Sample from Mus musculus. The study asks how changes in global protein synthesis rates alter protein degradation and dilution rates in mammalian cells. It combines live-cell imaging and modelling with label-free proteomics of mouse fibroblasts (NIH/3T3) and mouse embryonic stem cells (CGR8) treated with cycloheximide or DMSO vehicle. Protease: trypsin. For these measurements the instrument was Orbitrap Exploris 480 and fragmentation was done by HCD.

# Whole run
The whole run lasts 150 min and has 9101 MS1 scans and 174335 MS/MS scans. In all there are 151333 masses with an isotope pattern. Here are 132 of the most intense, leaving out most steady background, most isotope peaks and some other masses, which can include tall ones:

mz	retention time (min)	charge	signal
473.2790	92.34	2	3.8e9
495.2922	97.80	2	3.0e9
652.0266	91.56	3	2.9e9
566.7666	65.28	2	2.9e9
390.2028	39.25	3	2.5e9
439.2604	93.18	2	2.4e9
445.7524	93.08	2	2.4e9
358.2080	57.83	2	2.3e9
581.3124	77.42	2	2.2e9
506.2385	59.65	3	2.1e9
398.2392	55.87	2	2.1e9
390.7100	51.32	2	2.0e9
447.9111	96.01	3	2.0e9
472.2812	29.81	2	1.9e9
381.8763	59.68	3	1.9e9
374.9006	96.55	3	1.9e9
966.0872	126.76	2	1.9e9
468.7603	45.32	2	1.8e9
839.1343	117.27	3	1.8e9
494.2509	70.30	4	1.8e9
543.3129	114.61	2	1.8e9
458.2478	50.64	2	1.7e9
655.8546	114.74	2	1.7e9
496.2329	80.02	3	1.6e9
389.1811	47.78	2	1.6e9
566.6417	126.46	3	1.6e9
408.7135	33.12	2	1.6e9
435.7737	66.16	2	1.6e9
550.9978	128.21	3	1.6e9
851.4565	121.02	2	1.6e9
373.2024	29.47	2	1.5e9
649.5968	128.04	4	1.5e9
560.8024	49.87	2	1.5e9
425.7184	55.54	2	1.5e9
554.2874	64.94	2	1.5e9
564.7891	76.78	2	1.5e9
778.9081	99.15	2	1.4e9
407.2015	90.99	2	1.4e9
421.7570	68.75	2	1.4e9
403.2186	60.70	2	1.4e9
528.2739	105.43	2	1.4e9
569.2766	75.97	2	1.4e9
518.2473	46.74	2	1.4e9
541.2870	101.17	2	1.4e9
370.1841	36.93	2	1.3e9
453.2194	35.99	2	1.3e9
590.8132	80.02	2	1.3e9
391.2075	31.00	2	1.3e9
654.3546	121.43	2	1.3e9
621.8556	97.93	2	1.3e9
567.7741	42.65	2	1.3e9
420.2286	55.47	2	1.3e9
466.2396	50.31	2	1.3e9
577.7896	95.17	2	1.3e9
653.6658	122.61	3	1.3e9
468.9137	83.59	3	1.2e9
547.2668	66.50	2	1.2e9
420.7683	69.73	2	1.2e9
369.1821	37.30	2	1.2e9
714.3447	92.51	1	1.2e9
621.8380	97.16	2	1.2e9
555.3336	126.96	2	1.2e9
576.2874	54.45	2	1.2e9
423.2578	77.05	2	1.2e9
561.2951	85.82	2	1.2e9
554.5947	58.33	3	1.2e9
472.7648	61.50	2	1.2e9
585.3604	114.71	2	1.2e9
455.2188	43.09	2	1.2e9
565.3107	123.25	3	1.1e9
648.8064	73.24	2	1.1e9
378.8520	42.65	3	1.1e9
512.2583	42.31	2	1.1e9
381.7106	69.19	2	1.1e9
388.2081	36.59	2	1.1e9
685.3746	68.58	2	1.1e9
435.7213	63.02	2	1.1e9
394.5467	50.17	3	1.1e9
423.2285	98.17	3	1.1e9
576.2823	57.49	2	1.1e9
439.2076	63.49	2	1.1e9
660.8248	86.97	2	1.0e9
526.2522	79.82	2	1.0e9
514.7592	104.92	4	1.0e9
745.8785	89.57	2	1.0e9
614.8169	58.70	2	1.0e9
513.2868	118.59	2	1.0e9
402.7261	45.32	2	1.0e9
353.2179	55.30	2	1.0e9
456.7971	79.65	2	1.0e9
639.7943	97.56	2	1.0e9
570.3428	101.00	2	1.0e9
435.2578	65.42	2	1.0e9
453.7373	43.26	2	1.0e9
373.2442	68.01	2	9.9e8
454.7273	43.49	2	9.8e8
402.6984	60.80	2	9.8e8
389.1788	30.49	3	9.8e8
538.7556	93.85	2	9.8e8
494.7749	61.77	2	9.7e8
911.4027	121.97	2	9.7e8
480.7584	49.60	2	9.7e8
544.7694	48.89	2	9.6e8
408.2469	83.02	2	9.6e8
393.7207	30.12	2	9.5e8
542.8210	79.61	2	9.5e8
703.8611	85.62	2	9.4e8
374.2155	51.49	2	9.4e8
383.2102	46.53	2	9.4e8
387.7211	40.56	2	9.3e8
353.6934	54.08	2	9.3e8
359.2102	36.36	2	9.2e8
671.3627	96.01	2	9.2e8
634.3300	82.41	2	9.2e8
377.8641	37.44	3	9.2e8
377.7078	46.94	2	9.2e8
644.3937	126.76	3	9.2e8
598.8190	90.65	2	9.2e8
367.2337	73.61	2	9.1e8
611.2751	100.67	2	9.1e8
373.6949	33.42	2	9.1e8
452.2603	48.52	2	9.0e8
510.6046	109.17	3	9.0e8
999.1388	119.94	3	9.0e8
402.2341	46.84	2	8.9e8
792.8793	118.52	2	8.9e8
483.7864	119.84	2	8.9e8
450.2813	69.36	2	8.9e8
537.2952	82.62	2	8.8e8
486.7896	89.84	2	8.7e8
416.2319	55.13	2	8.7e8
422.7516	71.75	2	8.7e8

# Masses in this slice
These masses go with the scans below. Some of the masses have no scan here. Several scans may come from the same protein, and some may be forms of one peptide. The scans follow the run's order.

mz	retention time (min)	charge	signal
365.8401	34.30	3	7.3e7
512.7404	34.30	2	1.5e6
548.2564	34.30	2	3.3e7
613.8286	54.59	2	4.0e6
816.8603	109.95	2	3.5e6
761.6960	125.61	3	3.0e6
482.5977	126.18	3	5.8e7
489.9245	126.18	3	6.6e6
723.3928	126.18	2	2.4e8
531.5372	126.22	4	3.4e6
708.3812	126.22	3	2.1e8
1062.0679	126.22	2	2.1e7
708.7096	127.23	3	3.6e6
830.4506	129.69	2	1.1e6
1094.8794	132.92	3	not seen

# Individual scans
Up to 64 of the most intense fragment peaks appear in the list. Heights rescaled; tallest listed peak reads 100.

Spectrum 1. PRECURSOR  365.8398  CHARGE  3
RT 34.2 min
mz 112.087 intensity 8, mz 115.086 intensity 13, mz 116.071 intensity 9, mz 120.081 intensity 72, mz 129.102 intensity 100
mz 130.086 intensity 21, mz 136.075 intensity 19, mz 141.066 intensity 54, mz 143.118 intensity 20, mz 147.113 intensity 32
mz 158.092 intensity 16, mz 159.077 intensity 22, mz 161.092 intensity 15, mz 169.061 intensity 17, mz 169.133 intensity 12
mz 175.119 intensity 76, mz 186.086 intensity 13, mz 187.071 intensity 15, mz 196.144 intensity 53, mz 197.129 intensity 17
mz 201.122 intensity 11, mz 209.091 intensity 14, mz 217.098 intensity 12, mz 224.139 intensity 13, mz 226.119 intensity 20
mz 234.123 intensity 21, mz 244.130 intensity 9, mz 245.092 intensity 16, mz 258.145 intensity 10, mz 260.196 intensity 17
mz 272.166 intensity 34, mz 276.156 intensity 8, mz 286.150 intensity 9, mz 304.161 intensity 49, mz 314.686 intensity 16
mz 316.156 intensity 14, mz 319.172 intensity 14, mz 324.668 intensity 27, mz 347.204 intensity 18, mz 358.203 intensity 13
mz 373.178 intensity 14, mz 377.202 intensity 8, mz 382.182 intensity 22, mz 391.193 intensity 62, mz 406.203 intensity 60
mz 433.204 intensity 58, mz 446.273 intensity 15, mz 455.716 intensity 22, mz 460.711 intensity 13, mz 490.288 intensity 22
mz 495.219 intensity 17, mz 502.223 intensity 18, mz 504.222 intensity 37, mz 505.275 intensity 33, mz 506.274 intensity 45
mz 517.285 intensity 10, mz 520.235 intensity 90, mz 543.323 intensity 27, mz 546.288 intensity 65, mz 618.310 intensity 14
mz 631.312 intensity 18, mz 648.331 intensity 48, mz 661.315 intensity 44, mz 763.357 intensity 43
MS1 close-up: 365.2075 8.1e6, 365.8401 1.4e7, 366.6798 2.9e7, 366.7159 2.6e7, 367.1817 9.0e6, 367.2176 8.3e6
Hits:
1. ANFDKESER (0.99)
Source protein: Importin subunit beta-1 (Kpnb1, P70168)
Interpreted peaks: 520.235 y4; 175.119 y1; 120.081 F immonium; 391.193 y3; 304.161 y2; 648.331 y5; 763.357 y6; 504.222 y8-NH3(2+); 324.668 y5(2+); 382.182 y6(2+); 455.716 y7(2+); 502.223 y4-H2O; 169.061 b2-NH3; 158.092 a2; 316.156 y5-NH3(2+); 186.086 b2; 286.150 y2-H2O; 112.087 R-NH3 immonium

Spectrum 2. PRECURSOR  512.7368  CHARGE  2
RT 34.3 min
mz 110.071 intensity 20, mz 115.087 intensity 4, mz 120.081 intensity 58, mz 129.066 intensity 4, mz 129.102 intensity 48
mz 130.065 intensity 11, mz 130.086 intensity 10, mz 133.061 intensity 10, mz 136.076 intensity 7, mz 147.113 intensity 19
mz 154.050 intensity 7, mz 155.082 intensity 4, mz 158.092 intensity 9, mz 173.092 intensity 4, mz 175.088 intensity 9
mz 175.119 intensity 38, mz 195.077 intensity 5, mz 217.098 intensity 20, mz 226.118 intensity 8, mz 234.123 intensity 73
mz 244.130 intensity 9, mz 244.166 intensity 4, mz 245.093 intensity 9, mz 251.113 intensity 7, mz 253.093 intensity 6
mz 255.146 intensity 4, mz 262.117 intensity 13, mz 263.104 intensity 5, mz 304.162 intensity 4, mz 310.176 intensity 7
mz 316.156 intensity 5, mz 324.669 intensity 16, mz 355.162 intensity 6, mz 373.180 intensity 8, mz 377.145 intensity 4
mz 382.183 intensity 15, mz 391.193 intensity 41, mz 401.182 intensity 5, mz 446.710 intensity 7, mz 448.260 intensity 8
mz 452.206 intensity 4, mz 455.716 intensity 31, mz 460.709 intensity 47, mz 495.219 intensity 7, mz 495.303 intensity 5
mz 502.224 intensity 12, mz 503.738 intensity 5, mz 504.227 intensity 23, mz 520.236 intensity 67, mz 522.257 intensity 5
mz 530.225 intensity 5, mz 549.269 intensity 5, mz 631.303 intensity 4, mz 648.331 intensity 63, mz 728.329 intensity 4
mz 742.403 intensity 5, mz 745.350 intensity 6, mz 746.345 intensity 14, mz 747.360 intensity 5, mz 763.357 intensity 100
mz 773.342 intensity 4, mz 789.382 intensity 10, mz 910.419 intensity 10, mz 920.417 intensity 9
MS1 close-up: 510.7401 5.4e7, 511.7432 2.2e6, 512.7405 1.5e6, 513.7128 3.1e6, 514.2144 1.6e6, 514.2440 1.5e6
Relative to scan 1, the neutral mass is about 71.04 Da lighter. The two peak together, so the shorter may have broken off the longer in the ion source. Shared peaks include that scan's y2, y3, y4, y5, y5(2+), y6, y6(2+) and y7(2+).
Hits:
1. NFDKESER (0.99)
Source protein: Importin subunit beta-1 (Kpnb1, P70168)
Interpreted peaks: 763.357 y6; 234.123 a2; 520.236 y4; 648.331 y5; 120.081 F immonium; 391.193 y3; 175.119 y1; 455.716 y7(2+); 504.227 parent-NH3(2+); 324.669 y5(2+); 382.183 y6(2+); 262.117 b2; 502.224 y4-H2O; 910.419 y7; 158.092 y1-NH3; 245.093 b2-NH3; 244.130 DK internal; 373.180 y3-H2O; 446.710 y7-H2O(2+); 745.350 y6-H2O; 316.156 y5-NH3(2+); 263.104 FD internal; 631.303 y5-NH3; 304.162 y2; 377.145 b3

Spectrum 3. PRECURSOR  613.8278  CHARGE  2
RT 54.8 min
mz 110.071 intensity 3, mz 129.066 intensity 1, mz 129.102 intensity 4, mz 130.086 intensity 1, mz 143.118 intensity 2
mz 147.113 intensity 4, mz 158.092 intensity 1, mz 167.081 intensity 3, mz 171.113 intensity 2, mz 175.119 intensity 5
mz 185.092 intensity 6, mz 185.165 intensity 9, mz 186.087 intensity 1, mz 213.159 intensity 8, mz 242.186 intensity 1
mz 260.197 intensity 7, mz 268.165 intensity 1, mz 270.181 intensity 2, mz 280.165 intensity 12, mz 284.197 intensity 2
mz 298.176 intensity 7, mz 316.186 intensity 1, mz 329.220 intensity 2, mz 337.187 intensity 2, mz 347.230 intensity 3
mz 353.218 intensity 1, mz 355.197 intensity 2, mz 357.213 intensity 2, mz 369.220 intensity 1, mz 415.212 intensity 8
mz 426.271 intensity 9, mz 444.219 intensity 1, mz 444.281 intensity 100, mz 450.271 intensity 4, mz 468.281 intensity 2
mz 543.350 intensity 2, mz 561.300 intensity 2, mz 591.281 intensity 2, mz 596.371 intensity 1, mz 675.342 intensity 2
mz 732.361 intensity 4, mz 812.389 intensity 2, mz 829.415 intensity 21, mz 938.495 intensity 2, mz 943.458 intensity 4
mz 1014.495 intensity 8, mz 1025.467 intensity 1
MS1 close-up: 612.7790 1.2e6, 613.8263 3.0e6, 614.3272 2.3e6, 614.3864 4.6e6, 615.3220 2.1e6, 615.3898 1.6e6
Hits:
1. VLANPGNSQ(+0.98)VAR (0.90)
2. VLANPGN(+0.98)SQVAR (0.05)
Same sequence; the site is what is uncertain.
Source protein: Importin subunit beta-1 (Kpnb1, P70168)
Interpreted peaks (first sequence): 829.415 y8; 185.165 a2; 213.159 b2; 1014.495 y10; 415.212 y8(2+); 175.119 y1; 943.458 y9; 732.361 y7; 284.197 b3; 675.342 y6; 812.389 y8-NH3; 561.300 y5; 158.092 y1-NH3

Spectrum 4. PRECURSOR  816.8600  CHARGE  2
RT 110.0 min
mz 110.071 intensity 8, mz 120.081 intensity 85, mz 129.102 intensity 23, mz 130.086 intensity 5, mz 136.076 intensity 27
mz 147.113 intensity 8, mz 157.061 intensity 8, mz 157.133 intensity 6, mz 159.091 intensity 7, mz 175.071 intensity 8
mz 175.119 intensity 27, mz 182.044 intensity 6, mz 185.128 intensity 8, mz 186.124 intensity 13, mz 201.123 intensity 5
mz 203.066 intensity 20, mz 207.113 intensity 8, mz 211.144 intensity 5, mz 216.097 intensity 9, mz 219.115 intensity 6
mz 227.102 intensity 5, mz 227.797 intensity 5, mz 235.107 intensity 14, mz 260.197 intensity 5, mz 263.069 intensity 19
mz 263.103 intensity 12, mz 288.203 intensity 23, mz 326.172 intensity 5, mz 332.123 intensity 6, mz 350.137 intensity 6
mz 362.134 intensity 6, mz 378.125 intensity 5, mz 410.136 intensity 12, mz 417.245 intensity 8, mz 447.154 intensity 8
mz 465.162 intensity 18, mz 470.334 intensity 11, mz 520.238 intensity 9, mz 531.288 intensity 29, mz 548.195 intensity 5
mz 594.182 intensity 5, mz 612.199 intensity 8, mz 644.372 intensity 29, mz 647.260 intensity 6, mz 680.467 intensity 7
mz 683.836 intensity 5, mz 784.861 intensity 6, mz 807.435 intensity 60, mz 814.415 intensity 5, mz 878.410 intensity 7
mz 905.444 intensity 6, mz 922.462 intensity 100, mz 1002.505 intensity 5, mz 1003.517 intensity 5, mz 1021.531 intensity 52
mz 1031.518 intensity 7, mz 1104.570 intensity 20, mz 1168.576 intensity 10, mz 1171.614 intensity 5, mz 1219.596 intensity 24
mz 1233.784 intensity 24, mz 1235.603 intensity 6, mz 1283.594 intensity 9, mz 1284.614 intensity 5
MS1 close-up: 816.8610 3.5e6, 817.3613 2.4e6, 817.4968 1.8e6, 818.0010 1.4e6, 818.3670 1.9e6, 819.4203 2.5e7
Hits:
1. SDFDM(+15.99)VDYLNELR (0.99)
Source protein: Importin subunit beta-1 (Kpnb1, P70168)
Interpreted peaks: 922.462 y7; 120.081 F immonium; 807.435 y6; 1021.531 y8; 644.372 y5; 531.288 y4; 175.119 y1; 136.076 Y immonium; 1219.596 y10-CH4SO; 288.203 y2; 203.066 b2; 1104.570 y9-CH4SO; 263.069 DM(+15.99) internal; 465.162 b4; 235.107 DF-CO internal; 263.103 DF internal; 410.136 FDM(+15.99) internal; 1168.576 y9; 1283.594 y10; 520.238 YLNE internal; 612.199 b5; 175.071 a2; 447.154 b4-H2O; 417.245 y3; 784.861 parent-CH4SO(2+); 905.444 y7-NH3; 332.123 b3-H2O; 350.137 b3; 594.182 b5-H2O; 1003.517 y8-H2O; 548.195 b5-CH4SO

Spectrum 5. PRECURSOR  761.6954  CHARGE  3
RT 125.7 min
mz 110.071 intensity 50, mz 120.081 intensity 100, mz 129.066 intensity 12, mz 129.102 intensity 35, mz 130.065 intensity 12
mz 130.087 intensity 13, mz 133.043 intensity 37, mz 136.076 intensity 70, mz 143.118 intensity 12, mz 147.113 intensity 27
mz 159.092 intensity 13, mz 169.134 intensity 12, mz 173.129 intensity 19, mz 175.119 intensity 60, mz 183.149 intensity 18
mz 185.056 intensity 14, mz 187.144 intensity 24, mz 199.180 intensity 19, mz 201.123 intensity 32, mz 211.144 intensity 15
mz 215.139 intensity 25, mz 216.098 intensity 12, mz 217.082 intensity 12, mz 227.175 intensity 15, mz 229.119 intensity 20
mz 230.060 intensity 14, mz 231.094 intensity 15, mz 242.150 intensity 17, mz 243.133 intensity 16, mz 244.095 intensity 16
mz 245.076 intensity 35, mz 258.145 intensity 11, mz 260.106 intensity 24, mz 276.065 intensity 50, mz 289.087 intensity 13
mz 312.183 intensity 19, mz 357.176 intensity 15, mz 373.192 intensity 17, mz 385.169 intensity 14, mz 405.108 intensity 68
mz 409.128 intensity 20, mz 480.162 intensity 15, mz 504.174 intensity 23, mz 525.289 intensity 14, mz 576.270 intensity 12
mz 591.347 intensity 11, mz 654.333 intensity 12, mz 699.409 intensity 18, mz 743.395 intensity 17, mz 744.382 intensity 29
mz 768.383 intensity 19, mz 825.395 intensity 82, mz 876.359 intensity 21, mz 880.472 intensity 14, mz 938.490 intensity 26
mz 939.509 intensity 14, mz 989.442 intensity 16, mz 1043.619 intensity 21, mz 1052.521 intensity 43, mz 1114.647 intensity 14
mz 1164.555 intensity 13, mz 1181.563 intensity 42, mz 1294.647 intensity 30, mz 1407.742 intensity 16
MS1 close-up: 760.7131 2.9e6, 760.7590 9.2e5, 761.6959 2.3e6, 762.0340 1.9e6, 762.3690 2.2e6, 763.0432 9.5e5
Hits:
1. C(+57.02)DEVMQLLLENLGNENVHR (0.99)
Source protein: Importin subunit beta-1 (Kpnb1, P70168)
Interpreted peaks: 825.395 y7; 405.108 b3; 175.119 y1; 276.065 b2; 110.071 H immonium; 1052.521 y9; 1181.563 y10; 133.043 a1; 245.076 DE internal; 201.123 EV-CO internal; 1294.647 y11; 215.139 LE-CO internal; 260.106 MQ internal; 504.174 b4; 876.359 b7; 229.119 EV internal; 199.180 LL-CO internal; 242.150 QL internal; 373.192 MQL internal; 243.133 LE internal; 244.095 EN internal; 1407.742 y12; 989.442 b8; 357.176 LEN internal; 227.175 LL internal; 525.289 y4; 216.098 EN-CO internal; 217.082 DE-CO internal; 654.333 y5

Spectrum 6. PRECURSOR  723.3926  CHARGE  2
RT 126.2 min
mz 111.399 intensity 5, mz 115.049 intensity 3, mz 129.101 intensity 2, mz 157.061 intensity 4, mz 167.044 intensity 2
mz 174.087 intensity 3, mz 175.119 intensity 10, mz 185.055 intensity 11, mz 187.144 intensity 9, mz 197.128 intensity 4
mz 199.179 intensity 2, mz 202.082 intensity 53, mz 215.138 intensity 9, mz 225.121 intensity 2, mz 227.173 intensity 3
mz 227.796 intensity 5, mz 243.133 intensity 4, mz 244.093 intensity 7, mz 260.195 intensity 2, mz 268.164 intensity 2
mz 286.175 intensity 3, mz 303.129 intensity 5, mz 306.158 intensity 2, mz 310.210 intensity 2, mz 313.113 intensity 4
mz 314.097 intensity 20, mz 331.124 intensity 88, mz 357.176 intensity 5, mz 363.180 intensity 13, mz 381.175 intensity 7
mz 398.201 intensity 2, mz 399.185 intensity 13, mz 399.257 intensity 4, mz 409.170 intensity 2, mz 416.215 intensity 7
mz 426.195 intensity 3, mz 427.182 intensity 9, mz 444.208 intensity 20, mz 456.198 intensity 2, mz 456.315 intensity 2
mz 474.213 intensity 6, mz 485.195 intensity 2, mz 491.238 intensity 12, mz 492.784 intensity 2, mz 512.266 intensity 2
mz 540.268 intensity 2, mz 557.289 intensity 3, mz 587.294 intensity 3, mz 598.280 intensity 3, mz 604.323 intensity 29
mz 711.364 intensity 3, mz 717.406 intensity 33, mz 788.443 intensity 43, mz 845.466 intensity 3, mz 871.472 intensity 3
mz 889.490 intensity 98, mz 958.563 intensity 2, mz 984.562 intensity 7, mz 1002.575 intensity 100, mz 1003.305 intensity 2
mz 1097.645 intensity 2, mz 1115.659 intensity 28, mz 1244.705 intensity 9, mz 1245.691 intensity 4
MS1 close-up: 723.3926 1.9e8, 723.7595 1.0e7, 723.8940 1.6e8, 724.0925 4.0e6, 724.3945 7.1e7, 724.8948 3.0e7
Hits:
1. SNEILTAIIQGMR (0.99)
Source protein: Importin subunit beta-1 (Kpnb1, P70168)
Interpreted peaks: 1002.575 y9; 889.490 y8; 331.124 b3; 202.082 b2; 788.443 y7; 717.406 y6; 604.323 y5; 1115.659 y10; 314.097 b3-NH3; 444.208 b4; 363.180 y3; 491.238 y4; 185.055 b2-NH3; 175.119 y1; 427.182 b4-NH3; 215.138 LT internal; 1244.705 y11; 187.144 LT-CO internal; 244.093 NE internal; 984.562 y9-H2O; 416.215 a4; 474.213 y4-NH3; 303.129 a3; 357.176 NEI internal; 399.257 ILTA internal; 313.113 b3-H2O; 197.128 LT-H2O internal; 243.133 EI internal; 286.175 LTA internal; 174.087 a2; 426.195 b4-H2O; 587.294 y5-NH3; 557.289 b5; 227.173 IL internal; 711.364 b7-H2O; 871.472 y8-H2O; 268.164 LTA-H2O internal; 199.179 IL-CO internal; 492.784 y9-H2O(2+); 225.121 EI-H2O internal; 540.268 b5-NH3; 1097.645 y10-H2O; 306.158 y2

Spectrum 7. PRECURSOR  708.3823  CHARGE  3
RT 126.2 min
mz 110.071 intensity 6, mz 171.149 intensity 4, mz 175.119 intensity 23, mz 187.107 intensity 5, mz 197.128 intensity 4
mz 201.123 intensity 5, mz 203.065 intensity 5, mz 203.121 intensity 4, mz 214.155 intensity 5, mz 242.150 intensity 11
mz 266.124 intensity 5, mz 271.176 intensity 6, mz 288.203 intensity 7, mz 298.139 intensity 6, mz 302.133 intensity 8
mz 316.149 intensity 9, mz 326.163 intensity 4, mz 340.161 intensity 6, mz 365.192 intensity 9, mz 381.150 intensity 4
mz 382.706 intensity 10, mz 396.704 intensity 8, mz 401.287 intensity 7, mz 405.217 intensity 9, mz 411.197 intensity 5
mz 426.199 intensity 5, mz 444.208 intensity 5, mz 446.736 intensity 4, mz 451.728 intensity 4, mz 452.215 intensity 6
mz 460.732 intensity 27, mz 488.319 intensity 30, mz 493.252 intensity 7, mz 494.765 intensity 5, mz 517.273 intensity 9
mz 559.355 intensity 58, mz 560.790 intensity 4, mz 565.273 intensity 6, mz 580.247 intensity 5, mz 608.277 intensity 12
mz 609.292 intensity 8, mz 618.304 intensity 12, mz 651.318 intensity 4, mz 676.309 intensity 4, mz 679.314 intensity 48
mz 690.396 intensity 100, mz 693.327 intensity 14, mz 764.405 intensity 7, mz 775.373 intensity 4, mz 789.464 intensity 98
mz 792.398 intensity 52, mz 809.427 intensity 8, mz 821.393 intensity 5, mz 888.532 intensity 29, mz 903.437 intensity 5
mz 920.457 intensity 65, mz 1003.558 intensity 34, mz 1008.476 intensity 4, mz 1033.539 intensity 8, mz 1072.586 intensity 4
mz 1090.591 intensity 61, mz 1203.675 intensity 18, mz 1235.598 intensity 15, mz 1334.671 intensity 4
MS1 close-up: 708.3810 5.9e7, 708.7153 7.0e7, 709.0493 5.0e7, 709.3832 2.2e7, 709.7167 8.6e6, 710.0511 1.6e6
Hits:
1. VQHQDALQISDVVMASLLR (0.99)
Source protein: Importin subunit beta-1 (Kpnb1, P70168)
Interpreted peaks: 690.396 y6; 789.464 y7; 920.457 b8; 1090.591 y10; 559.355 y5; 792.398 b7; 679.314 b6; 1003.558 y9; 488.319 y4; 888.532 y8; 460.732 b8(2+); 175.119 y1; 1203.675 y11; 1235.598 b11; 618.304 b11(2+); 608.277 b5; 242.150 LQ internal; 365.192 b3; 517.273 b9(2+); 316.149 ISD internal; 609.292 b11-H2O(2+); 1033.539 b9; 396.704 b7(2+); 302.133 SDV internal; 493.252 b4; 764.405 a7; 401.287 y3; 288.203 y2; 298.139 ISD-H2O internal; 452.215 b8-NH3(2+); 110.071 H immonium; 340.161 b6(2+); 271.176 y2-NH3; 266.124 QH internal; 903.437 b8-NH3; 203.065 SD internal; 214.155 LQ-CO internal; 201.123 IS internal; 444.208 QISD internal; 651.318 a6; 1334.671 b12; 775.373 b7-NH3; 1072.586 y10-H2O; 451.728 b8-H2O(2+); 381.150 HQD internal; 560.790 b10(2+)

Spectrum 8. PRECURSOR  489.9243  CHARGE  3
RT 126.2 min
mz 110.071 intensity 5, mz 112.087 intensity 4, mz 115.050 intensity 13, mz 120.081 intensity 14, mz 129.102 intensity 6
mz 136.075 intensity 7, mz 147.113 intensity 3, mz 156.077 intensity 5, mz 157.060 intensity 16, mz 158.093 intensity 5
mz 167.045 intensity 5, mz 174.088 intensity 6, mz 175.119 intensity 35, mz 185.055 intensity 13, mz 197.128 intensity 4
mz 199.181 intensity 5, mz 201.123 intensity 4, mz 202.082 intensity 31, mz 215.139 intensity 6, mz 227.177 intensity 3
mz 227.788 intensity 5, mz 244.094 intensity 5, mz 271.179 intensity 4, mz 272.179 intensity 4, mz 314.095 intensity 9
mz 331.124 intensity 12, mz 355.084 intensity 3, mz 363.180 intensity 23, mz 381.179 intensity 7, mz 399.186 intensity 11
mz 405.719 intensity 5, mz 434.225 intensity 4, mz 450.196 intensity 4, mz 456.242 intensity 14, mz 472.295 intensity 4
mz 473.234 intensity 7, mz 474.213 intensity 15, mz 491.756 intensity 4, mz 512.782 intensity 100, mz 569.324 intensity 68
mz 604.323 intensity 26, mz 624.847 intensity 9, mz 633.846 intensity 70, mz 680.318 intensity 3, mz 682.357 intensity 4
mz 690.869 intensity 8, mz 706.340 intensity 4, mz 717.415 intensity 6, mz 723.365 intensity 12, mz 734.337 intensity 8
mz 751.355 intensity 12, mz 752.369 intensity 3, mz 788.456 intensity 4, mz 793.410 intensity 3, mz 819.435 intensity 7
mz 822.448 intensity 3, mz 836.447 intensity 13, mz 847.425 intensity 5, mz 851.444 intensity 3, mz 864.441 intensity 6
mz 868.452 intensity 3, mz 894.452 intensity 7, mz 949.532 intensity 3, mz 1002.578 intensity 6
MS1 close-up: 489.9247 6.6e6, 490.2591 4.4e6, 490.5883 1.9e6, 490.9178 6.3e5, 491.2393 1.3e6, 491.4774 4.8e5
Hits: no peptide assigned

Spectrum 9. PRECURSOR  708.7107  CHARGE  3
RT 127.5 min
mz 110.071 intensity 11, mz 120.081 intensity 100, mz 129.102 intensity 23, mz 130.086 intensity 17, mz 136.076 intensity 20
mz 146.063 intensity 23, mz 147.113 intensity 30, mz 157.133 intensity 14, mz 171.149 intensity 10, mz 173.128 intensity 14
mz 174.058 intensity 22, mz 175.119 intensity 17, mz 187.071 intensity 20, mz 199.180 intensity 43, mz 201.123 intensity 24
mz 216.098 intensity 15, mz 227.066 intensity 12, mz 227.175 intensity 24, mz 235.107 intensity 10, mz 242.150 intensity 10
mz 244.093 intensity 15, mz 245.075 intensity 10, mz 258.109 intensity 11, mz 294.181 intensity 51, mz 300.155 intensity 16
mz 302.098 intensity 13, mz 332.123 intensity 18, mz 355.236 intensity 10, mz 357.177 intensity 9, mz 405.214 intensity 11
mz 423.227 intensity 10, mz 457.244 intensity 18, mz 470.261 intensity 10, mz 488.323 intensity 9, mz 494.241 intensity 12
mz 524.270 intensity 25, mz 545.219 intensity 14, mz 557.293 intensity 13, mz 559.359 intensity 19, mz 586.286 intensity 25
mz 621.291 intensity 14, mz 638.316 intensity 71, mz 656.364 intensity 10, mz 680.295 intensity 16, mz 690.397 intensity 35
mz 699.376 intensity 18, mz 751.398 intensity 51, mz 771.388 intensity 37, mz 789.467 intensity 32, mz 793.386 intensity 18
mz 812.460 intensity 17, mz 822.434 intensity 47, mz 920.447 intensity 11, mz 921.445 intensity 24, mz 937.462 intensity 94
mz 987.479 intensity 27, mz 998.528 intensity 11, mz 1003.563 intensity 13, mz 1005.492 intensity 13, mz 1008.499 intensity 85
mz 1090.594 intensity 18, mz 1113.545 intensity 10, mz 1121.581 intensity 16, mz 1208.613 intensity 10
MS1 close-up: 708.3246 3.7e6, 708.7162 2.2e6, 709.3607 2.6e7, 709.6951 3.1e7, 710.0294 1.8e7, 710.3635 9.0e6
Against scan 7, this peptide measures about 0.99 Da heavier. Shared peaks include scan 7's y1, y4, y5, y6, y7, y9 and y10. Shifted by that mass: that scan's b4 to 494.241, b6 to 680.295, b7 to 793.386, b8 to 921.445.
Hits:
1. VQ(+0.98)HQDALQISDVVMASLLR (0.50)
2. VQHQ(+0.98)DALQISDVVMASLLR (0.45)
Same sequence; the site is what is uncertain.
Source protein: Importin subunit beta-1 (Kpnb1, P70168)
Interpreted peaks (first sequence): 690.397 y6; 789.467 y7; 921.445 b8; 201.123 a2; 559.359 y5; 793.386 b7; 1090.594 y10; 175.119 y1; 680.295 b6; 1003.563 y9; 494.241 b4; 110.071 H immonium; 488.323 y4

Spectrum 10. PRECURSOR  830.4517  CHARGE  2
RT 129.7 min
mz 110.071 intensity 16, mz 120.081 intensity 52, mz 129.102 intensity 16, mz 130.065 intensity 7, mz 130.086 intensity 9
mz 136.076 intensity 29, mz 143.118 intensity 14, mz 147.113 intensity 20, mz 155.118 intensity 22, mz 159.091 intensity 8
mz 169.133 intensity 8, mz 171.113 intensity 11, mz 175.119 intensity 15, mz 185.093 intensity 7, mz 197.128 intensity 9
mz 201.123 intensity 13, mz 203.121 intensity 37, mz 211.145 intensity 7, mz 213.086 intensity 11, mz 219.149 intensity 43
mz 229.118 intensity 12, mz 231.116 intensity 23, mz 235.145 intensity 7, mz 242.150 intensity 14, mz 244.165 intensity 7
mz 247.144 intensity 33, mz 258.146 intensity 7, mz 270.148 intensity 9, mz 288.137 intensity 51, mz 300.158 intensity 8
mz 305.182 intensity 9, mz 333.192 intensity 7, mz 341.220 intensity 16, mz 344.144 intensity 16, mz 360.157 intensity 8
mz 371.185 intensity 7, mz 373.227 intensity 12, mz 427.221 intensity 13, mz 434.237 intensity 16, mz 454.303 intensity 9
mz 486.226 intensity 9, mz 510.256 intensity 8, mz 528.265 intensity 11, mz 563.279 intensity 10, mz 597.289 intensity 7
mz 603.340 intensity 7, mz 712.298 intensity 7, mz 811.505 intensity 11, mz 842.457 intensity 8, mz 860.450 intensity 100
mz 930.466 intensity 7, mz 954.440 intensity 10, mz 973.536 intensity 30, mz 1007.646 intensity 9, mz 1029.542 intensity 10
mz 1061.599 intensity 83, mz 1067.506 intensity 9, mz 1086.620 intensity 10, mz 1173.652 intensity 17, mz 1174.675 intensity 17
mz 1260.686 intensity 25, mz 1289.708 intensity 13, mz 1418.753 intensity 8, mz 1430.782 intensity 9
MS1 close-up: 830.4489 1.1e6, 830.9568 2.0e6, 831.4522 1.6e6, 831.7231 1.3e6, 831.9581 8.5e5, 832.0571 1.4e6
Hits:
1. AAVEN(+0.98)LPTFLVELSR (0.85)
Source protein: Importin subunit beta-1 (Kpnb1, P70168)
Interpreted peaks: 1061.599 y9; 120.081 F immonium; 1174.675 y10; 344.144 VEN(+0.98) internal; 175.119 y1; 242.150 b3; 1289.708 y11; 427.221 N(+0.98)LPT internal; 486.226 b5; 1418.753 y12; 603.340 y5

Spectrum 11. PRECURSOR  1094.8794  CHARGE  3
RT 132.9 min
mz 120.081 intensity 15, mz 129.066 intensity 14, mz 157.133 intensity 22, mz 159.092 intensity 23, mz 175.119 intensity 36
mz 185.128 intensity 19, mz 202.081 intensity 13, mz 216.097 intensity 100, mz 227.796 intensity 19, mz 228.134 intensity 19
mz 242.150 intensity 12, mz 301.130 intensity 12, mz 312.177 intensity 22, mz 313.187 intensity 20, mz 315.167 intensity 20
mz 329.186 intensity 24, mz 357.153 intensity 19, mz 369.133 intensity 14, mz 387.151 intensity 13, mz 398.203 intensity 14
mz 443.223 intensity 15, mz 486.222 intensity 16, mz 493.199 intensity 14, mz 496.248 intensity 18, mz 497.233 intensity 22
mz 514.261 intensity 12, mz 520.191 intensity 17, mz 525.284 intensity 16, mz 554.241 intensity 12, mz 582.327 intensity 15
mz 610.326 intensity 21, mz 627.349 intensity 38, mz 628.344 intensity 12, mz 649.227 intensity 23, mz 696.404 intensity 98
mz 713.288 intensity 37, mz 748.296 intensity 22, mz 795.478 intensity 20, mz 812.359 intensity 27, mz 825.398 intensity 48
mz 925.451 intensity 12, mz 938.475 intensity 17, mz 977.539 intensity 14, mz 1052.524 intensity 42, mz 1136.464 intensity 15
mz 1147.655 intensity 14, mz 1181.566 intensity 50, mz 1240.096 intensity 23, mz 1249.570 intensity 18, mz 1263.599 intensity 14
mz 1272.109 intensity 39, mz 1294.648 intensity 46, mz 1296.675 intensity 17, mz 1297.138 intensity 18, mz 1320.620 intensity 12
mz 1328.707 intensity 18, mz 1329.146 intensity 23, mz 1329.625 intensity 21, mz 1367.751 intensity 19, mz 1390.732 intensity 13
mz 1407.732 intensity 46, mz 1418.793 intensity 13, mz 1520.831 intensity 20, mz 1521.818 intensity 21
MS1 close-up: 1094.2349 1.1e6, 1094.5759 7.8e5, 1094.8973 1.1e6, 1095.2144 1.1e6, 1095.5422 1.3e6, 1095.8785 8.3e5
Relative to scan 5, the neutral mass is about 999.55 Da heavier. The peaks in common include scan 5's y1, y4, y7, y9, y10, y11 and y12.
Hits:
1. ALQSNILPFC(+57.02)DEVM(+15.99)QLLLENLGNENVHR (0.99)
Source protein: Importin subunit beta-1 (Kpnb1, P70168)
Interpreted peaks: 1181.566 y10; 825.398 y7; 1294.648 y11; 1407.732 y12; 1052.524 y9; 1272.109 y21(2+); 627.349 b6; 175.119 y1; 649.227 PFC(+57.02)DE internal; 157.133 a2; 312.177 y2; 748.296 PFC(+57.02)DEV internal; 497.233 b5-NH3; 610.326 b6-NH3; 313.187 b3; 1520.831 y13; 315.167 SNI internal; 185.128 b2; 496.248 b5-H2O; 938.475 y8; 525.284 y4; 443.223 LQSN internal; 120.081 F immonium; 1263.599 y21-NH3(2+); 514.261 b5

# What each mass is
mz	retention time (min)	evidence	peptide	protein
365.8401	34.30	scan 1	ANFDKESER	Kpnb1
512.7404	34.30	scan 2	NFDKESER	Kpnb1
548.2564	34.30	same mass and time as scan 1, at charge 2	ANFDKESER	Kpnb1
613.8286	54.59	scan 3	VLANPGNSQ(+0.98)VAR (site uncertain)	Kpnb1
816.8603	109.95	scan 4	SDFDM(+15.99)VDYLNELR	Kpnb1
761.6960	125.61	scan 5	C(+57.02)DEVMQLLLENLGNENVHR	Kpnb1
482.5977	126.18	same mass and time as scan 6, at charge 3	SNEILTAIIQGMR	Kpnb1
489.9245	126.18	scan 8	unknown	-
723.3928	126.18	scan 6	SNEILTAIIQGMR	Kpnb1
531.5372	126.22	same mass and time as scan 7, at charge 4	VQHQDALQISDVVMASLLR	Kpnb1
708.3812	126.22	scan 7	VQHQDALQISDVVMASLLR	Kpnb1
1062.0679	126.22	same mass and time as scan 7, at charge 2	VQHQDALQISDVVMASLLR	Kpnb1
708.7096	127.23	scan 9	VQ(+0.98)HQDALQISDVVMASLLR (site uncertain)	Kpnb1
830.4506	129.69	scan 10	AAVEN(+0.98)LPTFLVELSR	Kpnb1
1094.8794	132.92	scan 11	ALQSNILPFC(+57.02)DEVM(+15.99)QLLLENLGNENVHR	Kpnb1

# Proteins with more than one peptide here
- Scans 1, 2, 3, 4, 5, 6, 7, 9, 10 and 11: 9 peptides of Importin subunit beta-1 (Kpnb1, P70168). These scans cover residues 28-54, 170-182, 207-215, 595-613, 680-707 and 750-762 of its 876 residues.